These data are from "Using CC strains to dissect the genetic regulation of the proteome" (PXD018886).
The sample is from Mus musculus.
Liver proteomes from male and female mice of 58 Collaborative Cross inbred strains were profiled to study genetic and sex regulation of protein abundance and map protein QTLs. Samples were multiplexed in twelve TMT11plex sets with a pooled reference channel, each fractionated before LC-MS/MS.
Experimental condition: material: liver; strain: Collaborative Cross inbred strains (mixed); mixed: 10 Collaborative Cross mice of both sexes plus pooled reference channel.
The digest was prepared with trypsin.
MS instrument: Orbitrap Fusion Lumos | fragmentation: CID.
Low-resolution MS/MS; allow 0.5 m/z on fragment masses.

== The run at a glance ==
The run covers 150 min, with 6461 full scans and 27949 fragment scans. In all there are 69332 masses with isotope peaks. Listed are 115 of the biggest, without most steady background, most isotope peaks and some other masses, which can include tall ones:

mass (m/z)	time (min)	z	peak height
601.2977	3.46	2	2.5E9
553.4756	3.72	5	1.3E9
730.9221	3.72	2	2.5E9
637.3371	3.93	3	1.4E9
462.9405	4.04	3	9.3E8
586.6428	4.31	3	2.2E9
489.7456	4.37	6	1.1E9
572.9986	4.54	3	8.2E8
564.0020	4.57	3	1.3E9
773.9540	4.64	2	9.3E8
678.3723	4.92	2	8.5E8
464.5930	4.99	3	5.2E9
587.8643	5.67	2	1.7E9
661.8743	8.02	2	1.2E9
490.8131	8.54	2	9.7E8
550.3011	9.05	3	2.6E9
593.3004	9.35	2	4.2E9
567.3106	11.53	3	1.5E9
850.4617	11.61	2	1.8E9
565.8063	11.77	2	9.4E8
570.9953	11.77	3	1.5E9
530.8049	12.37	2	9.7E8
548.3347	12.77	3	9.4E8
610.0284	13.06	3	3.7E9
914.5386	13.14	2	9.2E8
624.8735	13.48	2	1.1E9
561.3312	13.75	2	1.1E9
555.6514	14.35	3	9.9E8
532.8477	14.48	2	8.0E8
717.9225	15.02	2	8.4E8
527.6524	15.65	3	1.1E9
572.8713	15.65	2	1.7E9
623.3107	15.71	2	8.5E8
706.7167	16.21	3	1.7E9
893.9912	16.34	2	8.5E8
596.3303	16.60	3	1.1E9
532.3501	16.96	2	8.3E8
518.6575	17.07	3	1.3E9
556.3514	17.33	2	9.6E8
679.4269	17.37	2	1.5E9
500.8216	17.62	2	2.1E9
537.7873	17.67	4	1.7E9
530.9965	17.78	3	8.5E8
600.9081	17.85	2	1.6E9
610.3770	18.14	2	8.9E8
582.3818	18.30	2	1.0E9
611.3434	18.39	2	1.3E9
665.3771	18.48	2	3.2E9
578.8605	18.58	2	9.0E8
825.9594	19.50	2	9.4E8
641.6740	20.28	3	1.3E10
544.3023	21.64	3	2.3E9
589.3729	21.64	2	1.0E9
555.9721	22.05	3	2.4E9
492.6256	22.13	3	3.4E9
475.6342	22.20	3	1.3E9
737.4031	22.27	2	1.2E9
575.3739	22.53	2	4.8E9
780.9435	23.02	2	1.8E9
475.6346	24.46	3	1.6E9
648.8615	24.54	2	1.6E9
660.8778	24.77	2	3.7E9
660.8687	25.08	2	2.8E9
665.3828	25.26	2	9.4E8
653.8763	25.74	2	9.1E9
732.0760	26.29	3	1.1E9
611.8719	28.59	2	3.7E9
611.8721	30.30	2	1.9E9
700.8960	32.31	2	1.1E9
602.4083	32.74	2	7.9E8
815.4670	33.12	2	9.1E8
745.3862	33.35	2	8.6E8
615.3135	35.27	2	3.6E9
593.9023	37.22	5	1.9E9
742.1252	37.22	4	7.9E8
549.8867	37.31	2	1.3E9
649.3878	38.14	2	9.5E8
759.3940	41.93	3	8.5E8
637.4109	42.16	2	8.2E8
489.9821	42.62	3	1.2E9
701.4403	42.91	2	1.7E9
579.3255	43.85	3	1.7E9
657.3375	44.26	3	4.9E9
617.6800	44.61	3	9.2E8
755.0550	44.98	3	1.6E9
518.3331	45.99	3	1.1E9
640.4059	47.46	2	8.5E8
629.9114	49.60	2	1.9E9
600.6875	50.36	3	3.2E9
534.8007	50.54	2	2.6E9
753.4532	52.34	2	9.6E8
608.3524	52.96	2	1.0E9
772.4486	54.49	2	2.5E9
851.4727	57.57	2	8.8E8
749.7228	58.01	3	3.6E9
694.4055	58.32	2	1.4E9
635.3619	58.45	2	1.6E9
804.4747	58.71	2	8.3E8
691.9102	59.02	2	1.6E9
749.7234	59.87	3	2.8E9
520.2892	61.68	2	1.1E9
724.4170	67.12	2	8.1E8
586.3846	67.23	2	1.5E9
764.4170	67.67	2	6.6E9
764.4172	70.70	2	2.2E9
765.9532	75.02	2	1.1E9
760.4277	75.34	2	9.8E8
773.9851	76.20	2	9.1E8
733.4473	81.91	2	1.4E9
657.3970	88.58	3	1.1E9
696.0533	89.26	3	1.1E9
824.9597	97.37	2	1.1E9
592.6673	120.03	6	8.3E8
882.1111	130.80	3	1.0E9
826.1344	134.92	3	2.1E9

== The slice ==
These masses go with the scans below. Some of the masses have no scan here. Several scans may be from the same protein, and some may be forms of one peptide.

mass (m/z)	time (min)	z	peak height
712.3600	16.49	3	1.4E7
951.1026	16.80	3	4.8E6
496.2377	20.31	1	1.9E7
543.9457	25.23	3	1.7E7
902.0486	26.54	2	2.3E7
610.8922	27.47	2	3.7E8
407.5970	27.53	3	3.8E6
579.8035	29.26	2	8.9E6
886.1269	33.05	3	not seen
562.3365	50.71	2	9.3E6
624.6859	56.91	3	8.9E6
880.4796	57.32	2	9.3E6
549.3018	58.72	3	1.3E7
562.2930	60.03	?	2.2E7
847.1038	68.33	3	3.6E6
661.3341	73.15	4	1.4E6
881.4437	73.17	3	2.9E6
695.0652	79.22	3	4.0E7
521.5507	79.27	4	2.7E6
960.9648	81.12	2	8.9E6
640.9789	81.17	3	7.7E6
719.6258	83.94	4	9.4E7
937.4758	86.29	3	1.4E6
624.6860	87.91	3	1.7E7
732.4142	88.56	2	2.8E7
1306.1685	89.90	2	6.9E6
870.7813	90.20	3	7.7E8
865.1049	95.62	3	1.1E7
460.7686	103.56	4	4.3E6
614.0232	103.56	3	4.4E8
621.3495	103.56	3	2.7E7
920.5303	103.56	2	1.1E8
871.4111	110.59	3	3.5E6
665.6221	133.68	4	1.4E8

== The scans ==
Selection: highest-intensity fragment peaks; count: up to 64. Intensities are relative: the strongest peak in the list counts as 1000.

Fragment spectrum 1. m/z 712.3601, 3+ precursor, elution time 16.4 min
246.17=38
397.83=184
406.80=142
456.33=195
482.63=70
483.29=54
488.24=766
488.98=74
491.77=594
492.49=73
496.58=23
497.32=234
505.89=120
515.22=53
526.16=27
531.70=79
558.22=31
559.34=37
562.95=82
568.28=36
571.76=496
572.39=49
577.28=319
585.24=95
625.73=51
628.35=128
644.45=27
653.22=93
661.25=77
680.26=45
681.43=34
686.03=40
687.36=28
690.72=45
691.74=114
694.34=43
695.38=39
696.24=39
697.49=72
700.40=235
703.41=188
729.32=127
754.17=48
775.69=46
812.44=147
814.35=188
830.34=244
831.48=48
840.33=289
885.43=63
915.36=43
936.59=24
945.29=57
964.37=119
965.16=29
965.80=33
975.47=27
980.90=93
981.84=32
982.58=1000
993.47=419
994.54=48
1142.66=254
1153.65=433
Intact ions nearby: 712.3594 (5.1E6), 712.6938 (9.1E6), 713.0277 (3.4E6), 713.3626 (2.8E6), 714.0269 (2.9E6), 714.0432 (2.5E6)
Candidate peptides:
1. (+229.16)-GEVITTYC(+57.02)PANN(+0.98)EPIAR | 90%
2. (+229.16)-GEVITTYC(+57.02)PAN(+0.98)NEPIAR | 10%
The peaks do not settle the modification site.
Source protein: Alpha-aminoadipic semialdehyde dehydrogenase (Aldh7a1, Q9DBF1)
Peak assignments, assuming the first: 246.17 is y2+, 456.33 is y4+, 585.24 is y5+, 700.40 is y6+, 814.35 is y7+, 885.43 is y8+, 982.58 is y9+, 491.77 is y9++, 1142.66 is y10+, 571.76 is y10++, 653.22 is y11++, 515.22 is b3+, 628.35 is b4+, 729.32 is b5+, 830.34 is b6+, 993.47 is b7+, 1153.65 is b8+, 577.28 is b8++, 840.33 is b13++, 980.90 is b16++, 964.37 is y9-H2O+, 562.95 is y10-H2O++, 812.44 is b6-H2O+, 975.47 is b7-H2O+, 497.32 is b3-H2O+ or b7++, 994.54 is b7+ 13C

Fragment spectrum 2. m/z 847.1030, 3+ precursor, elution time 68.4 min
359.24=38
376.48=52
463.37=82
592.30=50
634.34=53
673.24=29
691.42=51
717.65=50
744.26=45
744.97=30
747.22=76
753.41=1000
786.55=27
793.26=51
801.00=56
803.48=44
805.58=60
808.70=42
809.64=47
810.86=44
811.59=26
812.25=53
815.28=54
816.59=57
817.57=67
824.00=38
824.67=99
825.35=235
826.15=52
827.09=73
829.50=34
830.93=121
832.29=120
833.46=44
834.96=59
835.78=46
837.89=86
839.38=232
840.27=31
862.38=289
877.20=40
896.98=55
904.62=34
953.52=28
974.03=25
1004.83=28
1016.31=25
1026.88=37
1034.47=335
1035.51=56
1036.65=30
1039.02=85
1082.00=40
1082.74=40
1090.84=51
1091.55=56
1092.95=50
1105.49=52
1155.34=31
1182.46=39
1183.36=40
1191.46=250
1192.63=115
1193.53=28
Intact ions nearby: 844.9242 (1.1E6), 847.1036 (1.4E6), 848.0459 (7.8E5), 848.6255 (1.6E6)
Candidate peptides:
1. (+229.16)-EQFLDGDAWTNRWVESK(+229.16) | 99%
Source protein: Calreticulin (Calr, P14211)
Peak assignments: 463.37 is y2+, 592.30 is y3+, 691.42 is y4+, 753.41 is y10++, 839.38 is y12++, 896.98 is y13++, 953.52 is y14++, 634.34 is b3+, 862.38 is b5+, 1034.47 is b7+, 1105.49 is b8+, 832.29 is b12++, 1039.02 is b15++, 1035.51 is b7+ 13C

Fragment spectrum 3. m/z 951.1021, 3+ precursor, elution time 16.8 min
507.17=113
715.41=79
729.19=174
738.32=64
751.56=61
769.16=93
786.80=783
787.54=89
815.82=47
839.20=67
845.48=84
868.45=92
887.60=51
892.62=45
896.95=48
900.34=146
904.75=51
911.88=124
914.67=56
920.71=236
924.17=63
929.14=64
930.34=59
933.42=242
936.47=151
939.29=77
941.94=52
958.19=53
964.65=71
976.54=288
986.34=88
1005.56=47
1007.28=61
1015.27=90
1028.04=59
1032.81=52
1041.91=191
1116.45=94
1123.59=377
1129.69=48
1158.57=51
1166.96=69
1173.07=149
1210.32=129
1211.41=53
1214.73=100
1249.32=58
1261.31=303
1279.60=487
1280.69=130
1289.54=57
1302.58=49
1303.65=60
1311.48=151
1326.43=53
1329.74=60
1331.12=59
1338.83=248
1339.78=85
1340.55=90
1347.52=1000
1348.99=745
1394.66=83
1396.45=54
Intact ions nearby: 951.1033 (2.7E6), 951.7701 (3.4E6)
Candidate peptides:
1. (+229.16)-TTSC(+57.02)C(+57.02)FGGK(+229.16)DYSEMYVTC(+57.02)AR | 99%
Source protein: Regucalcin (Rgn, Q64374)
Peak assignments: 507.17 is y4+, 900.34 is y7+, 1116.45 is y9+, 1279.60 is y10+, 1394.66 is y11+, 933.42 is y14++, 1166.96 is y17++, 1210.32 is y18++, 1261.31 is y19++, 839.20 is b5+, 986.34 is b6+, 729.19 is b9++, 786.80 is b10++, 868.45 is b11++, 911.88 is b12++, 976.54 is b13++, 1041.91 is b14++, 1123.59 is b15++, 1173.07 is b16++, 1303.65 is b18++, 1214.73 is b17-H2O++, 1280.69 is y10+ 13C

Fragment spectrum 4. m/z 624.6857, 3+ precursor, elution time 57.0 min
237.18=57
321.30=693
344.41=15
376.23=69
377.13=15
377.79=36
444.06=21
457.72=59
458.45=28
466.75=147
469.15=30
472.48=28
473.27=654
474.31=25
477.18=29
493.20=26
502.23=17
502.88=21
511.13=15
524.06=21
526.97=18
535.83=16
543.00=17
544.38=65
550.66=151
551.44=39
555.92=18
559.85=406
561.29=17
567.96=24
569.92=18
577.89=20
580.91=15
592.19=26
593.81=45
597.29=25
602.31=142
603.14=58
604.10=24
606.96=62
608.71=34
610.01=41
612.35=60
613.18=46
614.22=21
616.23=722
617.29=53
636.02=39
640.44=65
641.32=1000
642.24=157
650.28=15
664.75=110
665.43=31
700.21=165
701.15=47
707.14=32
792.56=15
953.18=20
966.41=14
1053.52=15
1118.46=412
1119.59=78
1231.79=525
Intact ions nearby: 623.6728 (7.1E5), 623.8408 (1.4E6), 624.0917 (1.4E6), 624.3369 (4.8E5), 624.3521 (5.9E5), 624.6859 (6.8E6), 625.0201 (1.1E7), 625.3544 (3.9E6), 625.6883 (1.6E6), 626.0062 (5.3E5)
Candidate peptides:
1. (+229.16)-AWNIW(+31.99)ADIPAPK(+229.16) | 55%
2. (+229.16)-AW(+31.99)NIWADIPAPK(+229.16) | 30%
3. something unlisted | 15%
The peaks do not settle the modification site.
Source protein: Alpha-aminoadipic semialdehyde dehydrogenase (Aldh7a1, Q9DBF1)
Peak assignments, assuming the first: 376.23 is y1+, 473.27 is y2+, 237.18 is y2++, 544.38 is y3+, 641.32 is y4+, 321.30 is y4++, 377.79 is y5++, 466.75 is b5++, 1118.46 is b7+, 559.85 is b7++, 616.23 is b8++, 664.75 is b9++, 700.21 is b10++, 469.15 is b2-H2O+, 493.20 is b6-H2O++, 550.66 is b7-H2O++, 377.13 is y1+ 13C, 474.31 is y2+ 13C, 642.24 is y4+ 13C, 1119.59 is b7+ 13C

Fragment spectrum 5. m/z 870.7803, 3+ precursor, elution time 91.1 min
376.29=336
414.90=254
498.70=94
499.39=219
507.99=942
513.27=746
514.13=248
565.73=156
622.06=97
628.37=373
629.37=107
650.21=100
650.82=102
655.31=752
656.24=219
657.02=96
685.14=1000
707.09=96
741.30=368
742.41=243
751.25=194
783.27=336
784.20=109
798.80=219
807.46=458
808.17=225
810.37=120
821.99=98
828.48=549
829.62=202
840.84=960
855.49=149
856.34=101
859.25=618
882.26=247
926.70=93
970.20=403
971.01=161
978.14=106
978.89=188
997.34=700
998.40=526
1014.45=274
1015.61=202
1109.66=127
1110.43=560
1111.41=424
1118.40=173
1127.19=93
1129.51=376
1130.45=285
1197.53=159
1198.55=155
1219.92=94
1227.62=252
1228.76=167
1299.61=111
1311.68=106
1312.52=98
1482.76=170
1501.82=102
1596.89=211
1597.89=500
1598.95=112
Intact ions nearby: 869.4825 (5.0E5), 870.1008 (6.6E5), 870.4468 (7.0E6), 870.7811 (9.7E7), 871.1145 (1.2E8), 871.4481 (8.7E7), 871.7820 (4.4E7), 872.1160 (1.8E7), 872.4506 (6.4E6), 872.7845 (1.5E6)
Candidate peptides:
1. (+229.16)-YFDQVDISNGLDWSLDHK(+229.16) | 99%
Source protein: Regucalcin (Rgn, Q64374)
Peak assignments: 376.29 is y1+, 513.27 is y2+, 628.37 is y3+, 828.48 is y5+, 414.90 is y5++, 1014.45 is y6+, 507.99 is y6++, 1129.51 is y7+, 622.06 is y8++, 1299.61 is y9+, 650.82 is y9++, 751.25 is y11++, 807.46 is y12++, 978.89 is y15++, 1109.66 is y17++, 655.31 is b3+, 783.27 is b4+, 882.26 is b5+, 997.34 is b6+, 1110.43 is b7+, 1197.53 is b8+, 1311.68 is b9+, 685.14 is b10++, 1118.40 is b17++, 810.37 is y5-H2O+, 741.30 is y4+ or b11++, 514.13 is y2+ 13C, 629.37 is y3+ 13C, 784.20 is b4+ 13C, 829.62 is y5+ 13C, 998.40 is b6+ 13C, 1015.61 is y6+ 13C, 1111.41 is b7+ 13C, 1130.45 is y7+ 13C, 1312.52 is b9+ 13C

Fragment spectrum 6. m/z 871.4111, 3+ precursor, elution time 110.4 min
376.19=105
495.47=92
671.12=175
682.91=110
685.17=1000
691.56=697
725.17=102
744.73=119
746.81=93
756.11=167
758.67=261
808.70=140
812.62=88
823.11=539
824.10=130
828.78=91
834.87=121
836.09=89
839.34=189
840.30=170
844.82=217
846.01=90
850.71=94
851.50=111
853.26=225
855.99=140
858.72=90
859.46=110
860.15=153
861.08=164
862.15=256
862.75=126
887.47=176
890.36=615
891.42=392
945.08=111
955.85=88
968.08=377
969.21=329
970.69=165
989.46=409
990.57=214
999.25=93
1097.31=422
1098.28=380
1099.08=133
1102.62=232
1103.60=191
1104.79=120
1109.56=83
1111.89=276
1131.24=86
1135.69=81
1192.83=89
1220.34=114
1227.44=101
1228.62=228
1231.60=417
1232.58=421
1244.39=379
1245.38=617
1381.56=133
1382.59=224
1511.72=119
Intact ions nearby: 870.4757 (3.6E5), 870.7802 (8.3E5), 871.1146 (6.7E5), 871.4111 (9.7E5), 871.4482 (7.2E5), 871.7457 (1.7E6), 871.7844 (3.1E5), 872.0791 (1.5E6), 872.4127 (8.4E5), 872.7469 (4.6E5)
Candidate peptides:
1. (+229.16)-LMTSLDVLEHFEENC(+57.02)C(+57.02)VMR | 99%
Source protein: StAR-related lipid transfer protein 4 (Stard4, Q99JV5)
Peak assignments: 725.17 is y5+, 839.34 is y6+, 1097.31 is y8+, 1244.39 is y9+, 1381.56 is y10+, 691.56 is y10++, 756.11 is y11++, 1135.69 is y18++, 890.36 is b6+, 989.46 is b7+, 1102.62 is b8+, 1231.60 is b9+, 685.17 is b10++, 758.67 is b11++, 823.11 is b12++, 887.47 is b13++, 746.81 is y11-H2O++, 891.42 is b6+ 13C, 990.57 is b7+ 13C, 1103.60 is b8+ 13C

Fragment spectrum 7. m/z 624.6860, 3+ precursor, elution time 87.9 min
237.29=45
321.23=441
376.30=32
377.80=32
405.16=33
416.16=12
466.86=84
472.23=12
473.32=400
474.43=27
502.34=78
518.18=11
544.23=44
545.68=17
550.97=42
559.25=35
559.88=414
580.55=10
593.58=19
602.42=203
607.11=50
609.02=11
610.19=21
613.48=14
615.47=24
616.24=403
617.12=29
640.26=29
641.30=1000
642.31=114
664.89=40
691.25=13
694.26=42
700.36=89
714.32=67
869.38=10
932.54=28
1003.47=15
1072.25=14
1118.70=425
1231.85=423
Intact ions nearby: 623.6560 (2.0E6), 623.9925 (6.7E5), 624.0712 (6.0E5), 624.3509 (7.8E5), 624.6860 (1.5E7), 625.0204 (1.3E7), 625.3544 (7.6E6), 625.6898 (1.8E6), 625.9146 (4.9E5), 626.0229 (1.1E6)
Candidate peptides:
1. (+229.16)-AWNIW(+31.99)ADIPAPK(+229.16) | 80%
2. (+229.16)-AW(+31.99)NIWADIPAPK(+229.16) | 5%
The peaks do not settle the modification site.
Source protein: Alpha-aminoadipic semialdehyde dehydrogenase (Aldh7a1, Q9DBF1)
Peak assignments, assuming the first: 376.30 is y1+, 473.32 is y2+, 237.29 is y2++, 544.23 is y3+, 641.30 is y4+, 321.23 is y4++, 377.80 is y5++, 714.32 is b4+, 932.54 is b5+, 466.86 is b5++, 1003.47 is b6+, 502.34 is b6++, 1118.70 is b7+, 559.88 is b7++, 1231.85 is b8+, 616.24 is b8++, 664.89 is b9++, 700.36 is b10++, 550.97 is b7-H2O++, 474.43 is y2+ 13C, 642.31 is y4+ 13C

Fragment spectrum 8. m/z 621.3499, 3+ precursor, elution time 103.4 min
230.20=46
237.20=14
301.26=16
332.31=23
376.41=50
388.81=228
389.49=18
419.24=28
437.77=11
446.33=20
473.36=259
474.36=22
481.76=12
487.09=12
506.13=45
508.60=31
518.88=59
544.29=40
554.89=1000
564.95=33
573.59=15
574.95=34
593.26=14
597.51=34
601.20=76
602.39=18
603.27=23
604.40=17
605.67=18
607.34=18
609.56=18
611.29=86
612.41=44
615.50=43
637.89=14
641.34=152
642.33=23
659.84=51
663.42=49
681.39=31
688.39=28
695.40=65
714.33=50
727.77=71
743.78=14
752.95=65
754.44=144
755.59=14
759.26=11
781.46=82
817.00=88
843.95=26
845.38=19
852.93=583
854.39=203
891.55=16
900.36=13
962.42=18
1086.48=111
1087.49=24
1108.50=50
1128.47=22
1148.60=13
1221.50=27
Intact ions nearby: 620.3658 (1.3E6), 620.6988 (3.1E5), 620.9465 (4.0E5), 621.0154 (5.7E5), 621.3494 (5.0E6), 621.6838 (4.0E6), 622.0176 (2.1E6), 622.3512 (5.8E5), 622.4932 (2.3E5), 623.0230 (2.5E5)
Candidate peptides:
1. (+229.16)-AWNIWADIPAPK(+229.16) + a sodium ion in place of a proton (+21.982 Da) (site open) | 90%
Source protein: Alpha-aminoadipic semialdehyde dehydrogenase (Aldh7a1, Q9DBF1)
Peak assignments: 473.36 is y2+, 544.29 is y3+, 641.34 is y4+, 754.44 is y5+, 1148.60 is y8+, 574.95 is y8++, 688.39 is y10++, 781.46 is y11++, 601.20 is b3+, 714.33 is b4+, 1108.50 is b7+, 554.89 is b7++, 1221.50 is b8+, 611.29 is b8++, 659.84 is b9++, 695.40 is b10++, 474.36 is y2+ 13C, 602.39 is b3+ 13C, 642.33 is y4+ 13C, 755.59 is y5+ 13C

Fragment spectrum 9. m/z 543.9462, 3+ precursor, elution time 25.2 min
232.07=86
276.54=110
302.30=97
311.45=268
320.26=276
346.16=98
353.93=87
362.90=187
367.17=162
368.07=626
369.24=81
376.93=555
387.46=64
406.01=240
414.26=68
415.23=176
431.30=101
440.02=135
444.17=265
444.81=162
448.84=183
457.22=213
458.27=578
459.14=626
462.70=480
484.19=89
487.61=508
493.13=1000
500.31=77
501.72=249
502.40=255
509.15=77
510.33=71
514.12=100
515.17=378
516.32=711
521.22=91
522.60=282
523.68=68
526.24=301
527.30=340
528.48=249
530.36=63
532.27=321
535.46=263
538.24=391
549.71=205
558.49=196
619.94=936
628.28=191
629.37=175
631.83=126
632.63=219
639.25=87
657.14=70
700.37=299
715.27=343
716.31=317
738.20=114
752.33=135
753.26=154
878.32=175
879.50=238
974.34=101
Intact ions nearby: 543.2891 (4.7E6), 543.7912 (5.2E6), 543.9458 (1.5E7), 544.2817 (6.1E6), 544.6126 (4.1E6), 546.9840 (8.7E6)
Candidate peptides:
1. (+229.16)-HQGSLYSLFPDH | 99%
Source protein: Regucalcin (Rgn, Q64374)
Peak assignments: 368.07 is y3+, 515.17 is y4+, 628.28 is y5+, 715.27 is y6+, 878.32 is y7+, 440.02 is y7++, 632.63 is y11++, 367.17 is b1+, 276.54 is b3++, 639.25 is b4+, 320.26 is b4++, 752.33 is b5+, 376.93 is b5++, 458.27 is b6++, 501.72 is b7++, 558.49 is b8++, 631.83 is b9++, 738.20 is b11++, 538.24 is precursor-H2O+++, 369.24 is y3+ 13C

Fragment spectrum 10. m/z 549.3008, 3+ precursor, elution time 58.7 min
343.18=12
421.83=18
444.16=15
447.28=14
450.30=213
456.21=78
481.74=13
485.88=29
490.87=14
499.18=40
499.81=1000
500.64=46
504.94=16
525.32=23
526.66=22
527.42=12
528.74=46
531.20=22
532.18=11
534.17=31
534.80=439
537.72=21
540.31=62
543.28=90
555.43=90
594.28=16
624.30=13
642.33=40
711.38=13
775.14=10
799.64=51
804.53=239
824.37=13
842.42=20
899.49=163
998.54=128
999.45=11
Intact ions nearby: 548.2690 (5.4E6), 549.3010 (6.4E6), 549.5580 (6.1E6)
Candidate peptides:
1. (+229.16)-LGVM(+15.99)TYSDTGK(+229.16) | 55%
2. something unlisted | 45%
Source protein: ATP-dependent zinc metalloprotease YME1L1 (Yme1l1, O88967), if the peptide is right
Peak assignments: 534.80 is y3+, 899.49 is y6+, 450.30 is y6++, 543.28 is precursor-H2O+++

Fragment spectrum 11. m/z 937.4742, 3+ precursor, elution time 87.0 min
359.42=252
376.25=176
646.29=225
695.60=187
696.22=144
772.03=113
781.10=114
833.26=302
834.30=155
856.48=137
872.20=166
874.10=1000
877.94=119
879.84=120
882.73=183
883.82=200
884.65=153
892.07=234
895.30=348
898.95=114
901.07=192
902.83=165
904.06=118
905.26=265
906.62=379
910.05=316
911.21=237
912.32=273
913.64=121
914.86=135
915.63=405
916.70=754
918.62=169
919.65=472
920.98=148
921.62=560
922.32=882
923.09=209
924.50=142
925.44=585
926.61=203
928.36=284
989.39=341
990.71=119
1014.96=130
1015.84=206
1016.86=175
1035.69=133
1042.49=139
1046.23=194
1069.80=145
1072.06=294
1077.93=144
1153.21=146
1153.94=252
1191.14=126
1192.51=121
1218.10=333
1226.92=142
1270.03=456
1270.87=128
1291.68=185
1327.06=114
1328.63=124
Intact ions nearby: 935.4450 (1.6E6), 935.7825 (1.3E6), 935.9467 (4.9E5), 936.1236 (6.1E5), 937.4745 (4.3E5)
Candidate peptides:
1. (+229.16)-QLADSSM(+15.99)DVVVC(+57.02)TLVLC(+57.02)SVQSPR with an M+1 precursor | 25%
2. (+229.16)-GPISEEGLGASVM(+15.99)SLSSENPYATIR | 15%
3. something unlisted | 60%
More than one sequence is compatible with the scan.
Source protein: Thiol S-methyltransferase TMT1B (Tmt1b, Q9DD20), if the peptide is right
Peak assignments, assuming the first: 833.26 is y7+, 916.70 is y16++, 1226.92 is y22++, 1192.51 is b9+, 1291.68 is b10+, 696.22 is b11++, 989.39 is b16++, 1270.03 is b21++, 874.10 is b14-H2O++, 1153.21 is b19-H2O++, 834.30 is y7+ 13C

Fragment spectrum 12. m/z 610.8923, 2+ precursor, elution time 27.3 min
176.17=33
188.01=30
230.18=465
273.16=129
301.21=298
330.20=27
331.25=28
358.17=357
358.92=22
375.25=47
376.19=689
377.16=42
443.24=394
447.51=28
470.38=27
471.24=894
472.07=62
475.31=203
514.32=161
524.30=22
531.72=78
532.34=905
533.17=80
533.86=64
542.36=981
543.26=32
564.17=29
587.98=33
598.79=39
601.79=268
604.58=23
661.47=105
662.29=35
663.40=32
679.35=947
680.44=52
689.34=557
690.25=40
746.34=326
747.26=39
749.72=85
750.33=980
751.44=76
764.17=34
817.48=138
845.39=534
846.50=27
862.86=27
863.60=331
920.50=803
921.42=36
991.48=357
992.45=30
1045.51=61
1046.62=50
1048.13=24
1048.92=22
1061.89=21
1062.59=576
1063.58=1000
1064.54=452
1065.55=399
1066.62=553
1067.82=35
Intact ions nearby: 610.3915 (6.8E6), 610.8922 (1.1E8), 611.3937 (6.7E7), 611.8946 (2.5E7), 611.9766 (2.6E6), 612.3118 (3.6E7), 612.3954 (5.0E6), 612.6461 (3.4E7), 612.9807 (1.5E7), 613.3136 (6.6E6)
Candidate peptides:
1. (+229.16)-AGLAFGVK(+229.16) | 99%
Source protein: Hydroxyproline dehydrogenase (Prodh2, Q8VCZ9)
Peak assignments: 376.19 is y1+, 475.31 is y2+, 532.34 is y3+, 679.35 is y4+, 750.33 is y5+, 863.60 is y6+, 920.50 is y7+, 301.21 is b1+, 358.17 is b2+, 471.24 is b3+, 542.36 is b4+, 689.34 is b5+, 746.34 is b6+, 845.39 is b7+, 524.30 is b4-H2O+, 273.16 is a1+, 330.20 is a2+, 443.24 is a3+, 817.48 is a7+, 514.32 is y3-H2O+ or a4+, 601.79 is precursor-H2O++, 377.16 is y1+ 13C, 472.07 is b3+ 13C, 533.17 is y3+ 13C, 543.26 is b4+ 13C, 680.44 is y4+ 13C, 690.25 is b5+ 13C, 747.26 is b6+ 13C, 751.44 is y5+ 13C, 921.42 is y7+ 13C

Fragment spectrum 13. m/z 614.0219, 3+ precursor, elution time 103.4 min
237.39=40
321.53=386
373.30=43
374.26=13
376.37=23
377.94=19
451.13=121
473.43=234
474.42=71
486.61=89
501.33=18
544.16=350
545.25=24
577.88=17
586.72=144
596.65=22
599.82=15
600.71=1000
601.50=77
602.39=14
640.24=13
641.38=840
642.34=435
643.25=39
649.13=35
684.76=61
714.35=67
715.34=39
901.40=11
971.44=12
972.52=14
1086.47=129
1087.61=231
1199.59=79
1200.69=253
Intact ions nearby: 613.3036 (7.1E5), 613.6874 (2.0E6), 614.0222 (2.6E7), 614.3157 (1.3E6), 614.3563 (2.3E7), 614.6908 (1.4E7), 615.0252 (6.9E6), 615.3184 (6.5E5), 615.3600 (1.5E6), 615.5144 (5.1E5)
Against scan 8, this peptide measures about 21.98 Da lighter. The peaks in common include scan 8's b4+, y2+ and y4+. Moved by the same mass, divided by the ion's charge: scan 8's b7+ to 1086.47, b8+ to 1199.59, b8++ to 600.71, b9++ to 649.13, b10++ to 684.76.
Candidate peptides:
1. (+229.16)-AWNIWADIPAPK(+229.16) | 99%
Source protein: Alpha-aminoadipic semialdehyde dehydrogenase (Aldh7a1, Q9DBF1)
Peak assignments: 376.37 is y1+, 473.43 is y2+, 237.39 is y2++, 641.38 is y4+, 321.53 is y4++, 714.35 is b4+, 451.13 is b5++, 971.44 is b6+, 486.61 is b6++, 1086.47 is b7+, 1199.59 is b8+, 600.71 is b8++, 649.13 is b9++, 684.76 is b10++, 544.16 is y3+ or b7++, 474.42 is y2+ 13C, 642.34 is y4+ 13C, 715.34 is b4+ 13C

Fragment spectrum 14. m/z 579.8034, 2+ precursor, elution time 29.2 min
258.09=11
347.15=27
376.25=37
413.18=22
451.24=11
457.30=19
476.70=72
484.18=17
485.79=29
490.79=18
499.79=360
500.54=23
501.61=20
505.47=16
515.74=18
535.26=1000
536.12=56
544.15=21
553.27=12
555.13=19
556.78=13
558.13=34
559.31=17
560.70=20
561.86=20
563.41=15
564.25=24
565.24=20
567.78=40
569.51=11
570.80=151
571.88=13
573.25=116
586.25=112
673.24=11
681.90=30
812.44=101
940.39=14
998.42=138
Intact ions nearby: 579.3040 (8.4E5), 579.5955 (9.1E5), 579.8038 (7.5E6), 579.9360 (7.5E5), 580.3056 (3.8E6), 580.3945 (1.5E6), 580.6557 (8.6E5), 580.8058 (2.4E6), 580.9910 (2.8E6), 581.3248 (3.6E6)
Candidate peptides:
1. (+229.16)-NLEPEWAA | 99%
Source protein: Protein disulfide-isomerase A6 (Pdia6, Q922R8)
Peak assignments: 347.15 is y3+, 573.25 is y5+, 586.25 is b3+, 812.44 is b5+, 998.42 is b6+, 570.80 is precursor-H2O++

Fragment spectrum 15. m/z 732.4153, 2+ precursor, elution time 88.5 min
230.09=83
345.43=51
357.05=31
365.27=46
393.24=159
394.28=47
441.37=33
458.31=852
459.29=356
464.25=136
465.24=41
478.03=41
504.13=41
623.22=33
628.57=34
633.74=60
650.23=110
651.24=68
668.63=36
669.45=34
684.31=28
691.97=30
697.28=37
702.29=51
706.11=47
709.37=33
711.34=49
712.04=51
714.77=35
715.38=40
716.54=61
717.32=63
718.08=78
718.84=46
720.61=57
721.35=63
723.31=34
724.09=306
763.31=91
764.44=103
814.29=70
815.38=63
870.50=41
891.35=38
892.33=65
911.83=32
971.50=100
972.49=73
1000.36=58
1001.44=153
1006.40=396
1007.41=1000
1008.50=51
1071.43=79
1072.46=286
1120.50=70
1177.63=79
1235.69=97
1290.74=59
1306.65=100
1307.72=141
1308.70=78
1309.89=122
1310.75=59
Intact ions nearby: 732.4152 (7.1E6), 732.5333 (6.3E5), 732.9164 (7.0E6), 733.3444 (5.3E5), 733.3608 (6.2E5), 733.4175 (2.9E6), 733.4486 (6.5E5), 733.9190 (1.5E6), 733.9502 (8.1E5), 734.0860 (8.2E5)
Candidate peptides:
1. (+229.16)-YAWLQDLGLR | 99%
Source protein: Alpha-aminoadipic semialdehyde dehydrogenase (Aldh7a1, Q9DBF1)
Peak assignments: 458.31 is y4+, 814.29 is y7+, 1000.36 is y8+, 1071.43 is y9+, 393.24 is b1+, 464.25 is b2+, 650.23 is b3+, 763.31 is b4+, 891.35 is b5+, 1006.40 is b6+, 684.31 is y6-NH3+, 365.27 is a1+, 723.31 is precursor-H2O++, 394.28 is b1+ 13C, 459.29 is y4+ 13C, 465.24 is b2+ 13C

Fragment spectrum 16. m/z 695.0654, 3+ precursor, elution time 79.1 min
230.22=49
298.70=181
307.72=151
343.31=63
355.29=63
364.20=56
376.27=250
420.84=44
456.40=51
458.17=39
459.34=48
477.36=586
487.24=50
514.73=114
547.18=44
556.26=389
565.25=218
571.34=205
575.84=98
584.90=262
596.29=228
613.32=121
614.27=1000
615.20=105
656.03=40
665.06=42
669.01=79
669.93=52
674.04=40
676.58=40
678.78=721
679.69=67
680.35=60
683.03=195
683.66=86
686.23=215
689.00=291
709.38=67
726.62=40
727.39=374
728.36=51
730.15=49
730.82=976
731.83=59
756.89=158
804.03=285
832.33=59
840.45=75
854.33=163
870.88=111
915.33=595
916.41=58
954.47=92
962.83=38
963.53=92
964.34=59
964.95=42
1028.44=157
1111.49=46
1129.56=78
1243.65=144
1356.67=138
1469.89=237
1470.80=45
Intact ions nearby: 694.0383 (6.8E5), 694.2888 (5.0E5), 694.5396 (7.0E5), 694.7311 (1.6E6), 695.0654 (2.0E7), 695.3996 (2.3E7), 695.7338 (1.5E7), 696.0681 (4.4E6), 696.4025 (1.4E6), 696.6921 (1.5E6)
Candidate peptides:
1. (+229.16)-LNRERENTNHITK(+229.16) | 99%
Source protein: Mis18-binding protein 1 (Mis18bp1, Q80WQ8)
Peak assignments: 376.27 is y1+, 477.36 is y2+, 727.39 is y4+, 364.20 is y4++, 870.88 is y12++, 343.31 is b1+, 613.32 is b3+, 514.73 is b6++, 571.34 is b7++, 1356.67 is b9+, 678.78 is b9++, 804.03 is b11++, 854.33 is b12++, 459.34 is y2-H2O+, 709.38 is y4-H2O+, 596.29 is b3-NH3+, 689.00 is precursor-H2O+++, 728.36 is y4+ 13C

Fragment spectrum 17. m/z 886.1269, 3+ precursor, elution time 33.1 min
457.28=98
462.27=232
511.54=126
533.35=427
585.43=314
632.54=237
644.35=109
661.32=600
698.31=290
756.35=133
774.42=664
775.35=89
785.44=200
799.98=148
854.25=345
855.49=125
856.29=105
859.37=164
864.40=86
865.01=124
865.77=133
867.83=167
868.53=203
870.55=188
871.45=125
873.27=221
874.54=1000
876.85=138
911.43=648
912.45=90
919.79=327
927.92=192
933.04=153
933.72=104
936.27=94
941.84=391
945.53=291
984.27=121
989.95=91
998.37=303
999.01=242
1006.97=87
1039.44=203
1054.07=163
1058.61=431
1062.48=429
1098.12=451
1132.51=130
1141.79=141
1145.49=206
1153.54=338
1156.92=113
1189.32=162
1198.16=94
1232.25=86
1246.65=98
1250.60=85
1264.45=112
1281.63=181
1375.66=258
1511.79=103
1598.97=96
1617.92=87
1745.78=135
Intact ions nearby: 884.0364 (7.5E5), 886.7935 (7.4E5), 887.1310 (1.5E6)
Candidate peptides:
1. (+229.16)-NLQLSC(+57.02)LSTEQNQHLQASLSR | 99%
Source protein: Hydroxyproline dehydrogenase (Prodh2, Q8VCZ9)
Peak assignments: 462.27 is y4+, 533.35 is y5+, 661.32 is y6+, 774.42 is y7+, 911.43 is y8+, 1039.44 is y9+, 1153.54 is y10+, 1281.63 is y11+, 1511.79 is y13+, 756.35 is y13++, 799.98 is y14++, 1156.92 is y20++, 457.28 is b2+, 585.43 is b3+, 698.31 is b4+, 785.44 is b5+, 945.53 is b6+, 1058.61 is b7+, 1145.49 is b8+, 1246.65 is b9+, 1375.66 is b10+, 1617.92 is b12+, 1745.78 is b13+, 873.27 is b13++, 941.84 is b14++, 998.37 is b15++, 1062.48 is b16++, 1098.12 is b17++, 1141.79 is b18++, 1198.16 is b19++, 644.35 is y6-NH3+, 864.40 is b13-H2O++, 933.04 is b14-H2O++, 1132.51 is b18-H2O++, 1189.32 is b19-H2O++, 989.95 is b15-NH3++ or b15-H2O++, 775.35 is y7+ 13C, 912.45 is y8+ 13C

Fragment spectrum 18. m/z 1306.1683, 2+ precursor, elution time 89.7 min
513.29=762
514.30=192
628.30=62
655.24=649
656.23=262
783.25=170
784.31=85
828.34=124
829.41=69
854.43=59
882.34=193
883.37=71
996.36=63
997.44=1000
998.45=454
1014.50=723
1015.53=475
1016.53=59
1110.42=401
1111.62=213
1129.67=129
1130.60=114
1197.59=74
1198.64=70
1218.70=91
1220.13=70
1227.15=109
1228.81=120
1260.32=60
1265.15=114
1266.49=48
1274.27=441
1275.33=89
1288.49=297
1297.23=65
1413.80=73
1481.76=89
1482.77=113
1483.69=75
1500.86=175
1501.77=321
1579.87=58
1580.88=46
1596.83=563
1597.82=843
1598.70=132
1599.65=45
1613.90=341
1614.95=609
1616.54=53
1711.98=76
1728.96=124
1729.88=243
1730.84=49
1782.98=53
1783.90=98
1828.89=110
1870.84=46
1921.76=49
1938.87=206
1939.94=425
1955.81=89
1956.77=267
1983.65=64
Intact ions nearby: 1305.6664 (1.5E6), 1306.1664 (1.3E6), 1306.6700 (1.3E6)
Candidate peptides:
1. (+229.16)-YFDQVDISNGLDWSLDHK(+229.16) with an M+1 precursor | 99%
Source protein: Regucalcin (Rgn, Q64374)
Peak assignments: 513.29 is y2+, 628.30 is y3+, 828.34 is y5+, 1014.50 is y6+, 1129.67 is y7+, 1413.80 is y10+, 1500.86 is y11+, 1613.90 is y12+, 1728.96 is y13+, 1955.81 is y15+, 655.24 is b3+, 783.25 is b4+, 882.34 is b5+, 997.44 is b6+, 1110.42 is b7+, 1197.59 is b8+, 1481.76 is b11+, 1596.83 is b12+, 1782.98 is b13+, 996.36 is y6-H2O+, 1482.77 is y11-H2O+, 1711.98 is y13-NH3+, 1938.87 is y15-NH3+, 1579.87 is b12-NH3+, 854.43 is a5+, 514.30 is y2+ 13C, 656.23 is b3+ 13C, 784.31 is b4+ 13C, 829.41 is y5+ 13C, 883.37 is b5+ 13C, 998.45 is b6+ 13C, 1015.53 is y6+ 13C, 1111.62 is b7+ 13C, 1130.60 is y7+ 13C, 1198.64 is b8+ 13C, 1580.88 is b12-NH3+ 13C

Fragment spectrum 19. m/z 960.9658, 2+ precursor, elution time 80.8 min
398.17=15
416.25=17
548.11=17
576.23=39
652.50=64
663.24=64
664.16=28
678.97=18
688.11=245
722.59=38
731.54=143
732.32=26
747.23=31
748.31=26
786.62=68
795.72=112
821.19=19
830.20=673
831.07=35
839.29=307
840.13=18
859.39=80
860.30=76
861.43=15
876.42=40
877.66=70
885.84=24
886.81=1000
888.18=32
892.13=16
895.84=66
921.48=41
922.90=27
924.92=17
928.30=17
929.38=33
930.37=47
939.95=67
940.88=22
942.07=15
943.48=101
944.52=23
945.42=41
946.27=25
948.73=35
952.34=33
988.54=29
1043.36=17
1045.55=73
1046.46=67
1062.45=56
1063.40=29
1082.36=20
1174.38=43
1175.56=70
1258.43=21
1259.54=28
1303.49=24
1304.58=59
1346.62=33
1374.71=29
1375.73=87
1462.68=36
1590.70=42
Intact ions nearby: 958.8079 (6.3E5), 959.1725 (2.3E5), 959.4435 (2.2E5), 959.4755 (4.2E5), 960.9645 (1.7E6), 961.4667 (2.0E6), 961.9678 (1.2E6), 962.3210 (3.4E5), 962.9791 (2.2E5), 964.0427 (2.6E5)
Candidate peptides:
1. (+229.16)-C(+57.02)GESPVWEEASQSLL | 90%
Source protein: Regucalcin (Rgn, Q64374)
Peak assignments: 876.42 is y8+, 1062.45 is y9+, 576.23 is b3+, 663.24 is b4+, 1174.38 is b8+, 1303.49 is b9+, 1374.71 is b10+, 1346.62 is a10+, 664.16 is b4+ 13C, 1063.40 is y9+ 13C

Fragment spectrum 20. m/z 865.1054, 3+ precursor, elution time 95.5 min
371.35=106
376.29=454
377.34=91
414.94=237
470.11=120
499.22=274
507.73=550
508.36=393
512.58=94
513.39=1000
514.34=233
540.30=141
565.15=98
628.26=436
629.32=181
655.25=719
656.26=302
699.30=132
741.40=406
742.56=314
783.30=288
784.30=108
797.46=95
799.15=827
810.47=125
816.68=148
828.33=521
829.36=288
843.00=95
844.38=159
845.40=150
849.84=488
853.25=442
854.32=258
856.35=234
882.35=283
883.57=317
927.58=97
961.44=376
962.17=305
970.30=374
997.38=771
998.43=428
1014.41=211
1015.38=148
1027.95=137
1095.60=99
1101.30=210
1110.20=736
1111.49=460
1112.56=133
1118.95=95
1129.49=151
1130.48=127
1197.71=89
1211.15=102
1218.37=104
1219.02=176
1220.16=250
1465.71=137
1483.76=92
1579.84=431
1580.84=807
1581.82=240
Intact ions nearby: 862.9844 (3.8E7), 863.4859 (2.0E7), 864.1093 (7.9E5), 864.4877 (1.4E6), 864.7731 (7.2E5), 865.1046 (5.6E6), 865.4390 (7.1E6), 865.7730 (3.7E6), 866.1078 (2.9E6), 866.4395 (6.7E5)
Compared with scan 5, the neutral mass is about 17.02 Da lighter. Shared peaks include scan 5's y1+, y2+, y3+, y5+, y5++, y6+, y6++ and y7+. Moved by the same mass, divided by the ion's charge: that scan's y12++ to 799.15, y15++ to 970.30, y17++ to 1101.30.
Candidate peptides:
1. (+229.16)-YFDQVDISN(-17.03)GLDWSLDHK(+229.16) | 65%
2. something unlisted | 35%
Source protein: Regucalcin (Rgn, Q64374), if the peptide is right
Peak assignments: 376.29 is y1+, 513.39 is y2+, 628.26 is y3+, 741.40 is y4+, 371.35 is y4++, 828.33 is y5+, 414.94 is y5++, 1014.41 is y6+, 507.73 is y6++, 1129.49 is y7+, 699.30 is y10++, 1483.76 is y11+, 799.15 is y12++, 856.35 is y13++, 970.30 is y15++, 1027.95 is y16++, 1101.30 is y17++, 540.30 is b2+, 655.25 is b3+, 783.30 is b4+, 882.35 is b5+, 997.38 is b6+, 1197.71 is b8+, 1579.84 is b12+, 883.57 is b13++, 810.47 is y5-H2O+, 377.34 is y1+ 13C, 514.34 is y2+ 13C, 629.32 is y3+ 13C, 656.26 is b3+ 13C, 784.30 is b4+ 13C, 829.36 is y5+ 13C, 998.43 is b6+ 13C, 1015.38 is y6+ 13C, 1130.48 is y7+ 13C

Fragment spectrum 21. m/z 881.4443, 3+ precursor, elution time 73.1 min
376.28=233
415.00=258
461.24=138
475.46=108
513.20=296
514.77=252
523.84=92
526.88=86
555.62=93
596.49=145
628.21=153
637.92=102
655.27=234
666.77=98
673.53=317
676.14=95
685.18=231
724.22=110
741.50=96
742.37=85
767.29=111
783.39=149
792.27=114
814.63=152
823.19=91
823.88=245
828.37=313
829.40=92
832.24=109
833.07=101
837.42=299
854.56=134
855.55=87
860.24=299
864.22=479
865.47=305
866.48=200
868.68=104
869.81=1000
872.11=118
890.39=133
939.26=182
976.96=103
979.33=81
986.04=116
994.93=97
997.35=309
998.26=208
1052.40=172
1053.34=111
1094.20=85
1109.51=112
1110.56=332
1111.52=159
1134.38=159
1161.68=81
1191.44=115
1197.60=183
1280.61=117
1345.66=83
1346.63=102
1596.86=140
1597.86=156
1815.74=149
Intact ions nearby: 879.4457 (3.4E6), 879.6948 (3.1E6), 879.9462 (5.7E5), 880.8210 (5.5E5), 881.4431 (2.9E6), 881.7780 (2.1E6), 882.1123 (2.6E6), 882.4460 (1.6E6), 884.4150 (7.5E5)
Compared with scan 5, this peptide measures about 31.99 Da heavier. Shared peaks include scan 5's b6+, b7+, b8+, b10++, y1+, y2+, y3+ and y5+. Moved by the same mass, divided by the ion's charge: that scan's b17++ to 1134.38, y6++ to 523.84, y7+ to 1161.68, y8++ to 637.92, y9++ to 666.77.
Candidate peptides:
1. (+229.16)-YFDQVDISNGLDW(+31.99)SLDHK(+229.16) | 90%
Source protein: Regucalcin (Rgn, Q64374)
Peak assignments: 376.28 is y1+, 513.20 is y2+, 628.21 is y3+, 828.37 is y5+, 523.84 is y6++, 1161.68 is y7+, 637.92 is y8++, 666.77 is y9++, 767.29 is y11++, 823.88 is y12++, 994.93 is y15++, 1052.40 is y16++, 655.27 is b3+, 783.39 is b4+, 997.35 is b6+, 1110.56 is b7+, 1197.60 is b8+, 685.18 is b10++, 1596.86 is b12+, 1134.38 is b17++, 864.22 is b5-H2O+, 865.47 is b5-NH3+, 979.33 is b6-H2O+, 741.50 is y4+ or b11++, 829.40 is y5+ 13C, 866.48 is b5-NH3+ 13C, 998.26 is b6+ 13C, 1111.52 is b7+ 13C, 1597.86 is b12+ 13C

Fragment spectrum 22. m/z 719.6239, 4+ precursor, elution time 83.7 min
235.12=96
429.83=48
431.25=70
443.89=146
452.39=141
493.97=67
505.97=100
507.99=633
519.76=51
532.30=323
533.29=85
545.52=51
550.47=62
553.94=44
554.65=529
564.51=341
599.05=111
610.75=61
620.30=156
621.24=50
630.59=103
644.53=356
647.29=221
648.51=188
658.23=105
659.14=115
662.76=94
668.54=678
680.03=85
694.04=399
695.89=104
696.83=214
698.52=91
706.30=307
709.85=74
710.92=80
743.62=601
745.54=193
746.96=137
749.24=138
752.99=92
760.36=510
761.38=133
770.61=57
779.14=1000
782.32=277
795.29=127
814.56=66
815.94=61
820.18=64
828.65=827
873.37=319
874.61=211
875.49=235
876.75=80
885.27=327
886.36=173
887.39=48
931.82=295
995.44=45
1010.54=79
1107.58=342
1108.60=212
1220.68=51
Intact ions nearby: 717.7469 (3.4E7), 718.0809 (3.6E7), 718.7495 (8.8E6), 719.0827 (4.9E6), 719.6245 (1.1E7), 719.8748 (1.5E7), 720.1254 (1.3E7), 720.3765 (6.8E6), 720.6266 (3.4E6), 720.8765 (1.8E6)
Candidate peptides:
1. (+229.16)-TC(+57.02)EEHQLC(+57.02)VVAVLPHILDTGAAGR | 99%
Source protein: Protein disulfide-isomerase A6 (Pdia6, Q922R8)
Peak assignments: 431.25 is y5+, 532.30 is y6+, 647.29 is y7+, 760.36 is y8+, 873.37 is y9+, 1010.54 is y10+, 505.97 is y10++, 1107.58 is y11+, 1220.68 is y12+, 610.75 is y12++, 695.89 is y14++, 745.54 is y15++, 795.29 is y16++, 931.82 is y18++, 995.44 is y19++, 709.85 is y20+++, 752.99 is y21+++, 620.30 is b3+, 749.24 is b4+, 443.89 is b5++, 507.99 is b6++, 564.51 is b7++, 644.53 is b8++, 694.04 is b9++, 779.14 is b11++, 828.65 is b12++, 885.27 is b13++, 668.54 is b15+++, 706.30 is b16+++, 782.32 is b18+++, 743.62 is b10++ or b17+++, 533.29 is y6+ 13C, 621.24 is b3+ 13C, 761.38 is y8+ 13C, 1108.60 is y11+ 13C

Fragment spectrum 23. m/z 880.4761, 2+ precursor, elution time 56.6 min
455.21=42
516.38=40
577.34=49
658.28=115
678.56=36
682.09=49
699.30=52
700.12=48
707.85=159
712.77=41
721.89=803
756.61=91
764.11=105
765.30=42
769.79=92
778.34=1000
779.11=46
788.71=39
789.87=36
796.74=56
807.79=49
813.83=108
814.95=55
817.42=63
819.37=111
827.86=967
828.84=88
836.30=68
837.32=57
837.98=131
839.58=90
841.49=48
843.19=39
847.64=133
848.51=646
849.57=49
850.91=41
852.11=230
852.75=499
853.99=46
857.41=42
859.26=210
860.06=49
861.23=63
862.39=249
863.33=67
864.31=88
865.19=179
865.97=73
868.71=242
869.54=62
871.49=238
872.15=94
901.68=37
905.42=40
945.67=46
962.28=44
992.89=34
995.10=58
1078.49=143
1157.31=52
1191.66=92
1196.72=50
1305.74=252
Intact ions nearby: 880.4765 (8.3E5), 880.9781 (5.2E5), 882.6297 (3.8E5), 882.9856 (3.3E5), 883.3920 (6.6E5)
Candidate peptides: unassigned

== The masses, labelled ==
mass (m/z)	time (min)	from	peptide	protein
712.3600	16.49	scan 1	(+229.16)-GEVITTYC(+57.02)PANN(+0.98)EPIAR (site uncertain)	Aldh7a1
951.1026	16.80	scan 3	(+229.16)-TTSC(+57.02)C(+57.02)FGGK(+229.16)DYSEMYVTC(+57.02)AR	Rgn
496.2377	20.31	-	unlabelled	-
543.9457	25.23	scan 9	(+229.16)-HQGSLYSLFPDH	Rgn
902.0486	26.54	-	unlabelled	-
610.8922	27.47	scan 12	(+229.16)-AGLAFGVK(+229.16)	Prodh2
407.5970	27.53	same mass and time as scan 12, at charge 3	(+229.16)-AGLAFGVK(+229.16)	Prodh2
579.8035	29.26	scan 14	(+229.16)-NLEPEWAA	Pdia6
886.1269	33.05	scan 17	(+229.16)-NLQLSC(+57.02)LSTEQNQHLQASLSR	Prodh2
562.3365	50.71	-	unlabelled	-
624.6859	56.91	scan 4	(+229.16)-AWNIW(+31.99)ADIPAPK(+229.16) (site uncertain)	Aldh7a1
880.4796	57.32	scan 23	unlabelled	-
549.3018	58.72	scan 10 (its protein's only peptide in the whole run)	(+229.16)-LGVM(+15.99)TYSDTGK(+229.16) (uncertain)	Yme1l1, if the peptide is right (rests on one peptide)
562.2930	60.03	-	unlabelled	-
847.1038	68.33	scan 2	(+229.16)-EQFLDGDAWTNRWVESK(+229.16)	Calr
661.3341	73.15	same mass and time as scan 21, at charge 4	(+229.16)-YFDQVDISNGLDW(+31.99)SLDHK(+229.16)	Rgn
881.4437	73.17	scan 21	(+229.16)-YFDQVDISNGLDW(+31.99)SLDHK(+229.16)	Rgn
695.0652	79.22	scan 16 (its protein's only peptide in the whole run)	(+229.16)-LNRERENTNHITK(+229.16)	Mis18bp1 (rests on one peptide)
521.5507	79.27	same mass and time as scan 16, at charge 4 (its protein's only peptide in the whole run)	(+229.16)-LNRERENTNHITK(+229.16)	Mis18bp1 (rests on one peptide)
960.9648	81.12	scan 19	(+229.16)-C(+57.02)GESPVWEEASQSLL	Rgn
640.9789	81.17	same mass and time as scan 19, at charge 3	(+229.16)-C(+57.02)GESPVWEEASQSLL	Rgn
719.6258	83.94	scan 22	(+229.16)-TC(+57.02)EEHQLC(+57.02)VVAVLPHILDTGAAGR	Pdia6
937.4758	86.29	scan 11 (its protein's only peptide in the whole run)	(+229.16)-QLADSSM(+15.99)DVVVC(+57.02)TLVLC(+57.02)SVQSPR with an M+1 precursor (only a guess)	Tmt1b, if the peptide is right (rests on one peptide)
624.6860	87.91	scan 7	(+229.16)-AWNIW(+31.99)ADIPAPK(+229.16) (site uncertain)	Aldh7a1
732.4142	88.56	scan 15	(+229.16)-YAWLQDLGLR	Aldh7a1
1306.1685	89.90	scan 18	(+229.16)-YFDQVDISNGLDWSLDHK(+229.16) with an M+1 precursor	Rgn
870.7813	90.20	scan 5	(+229.16)-YFDQVDISNGLDWSLDHK(+229.16)	Rgn
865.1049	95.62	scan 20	(+229.16)-YFDQVDISN(-17.03)GLDWSLDHK(+229.16) (uncertain)	Rgn, if the peptide is right
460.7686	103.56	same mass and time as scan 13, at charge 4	(+229.16)-AWNIWADIPAPK(+229.16)	Aldh7a1
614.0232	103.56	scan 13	(+229.16)-AWNIWADIPAPK(+229.16)	Aldh7a1
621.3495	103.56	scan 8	(+229.16)-AWNIWADIPAPK(+229.16) and a sodium ion in place of a proton (+21.982 Da), position not fixed by the fragments	Aldh7a1
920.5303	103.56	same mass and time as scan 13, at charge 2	(+229.16)-AWNIWADIPAPK(+229.16)	Aldh7a1
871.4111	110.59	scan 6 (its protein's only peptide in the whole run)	(+229.16)-LMTSLDVLEHFEENC(+57.02)C(+57.02)VMR	Stard4 (rests on one peptide)
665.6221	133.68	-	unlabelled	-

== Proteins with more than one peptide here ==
- Scans 1, 4, 7, 8, 13 and 15: 3 peptides of Alpha-aminoadipic semialdehyde dehydrogenase (Aldh7a1, Q9DBF1). These scans cover residues 39-48, 63-79 and 98-109 of its 539 residues.
- Scans 3, 5, 9, 18, 19 and 21: 4 peptides of Regucalcin (Rgn, Q64374). These scans cover residues 16-30, 130-141, 146-163 and 245-264 of its 299 residues. Scan 20 may belong here too.
- Scans 12 and 17: 2 peptides of Hydroxyproline dehydrogenase (Prodh2, Q8VCZ9). These scans cover residues 200-220 and 294-301 of its 456 residues.
- Scans 14 and 22: 2 peptides of Protein disulfide-isomerase A6 (Pdia6, Q922R8). These scans cover residues 195-202 and 290-313 of its 440 residues.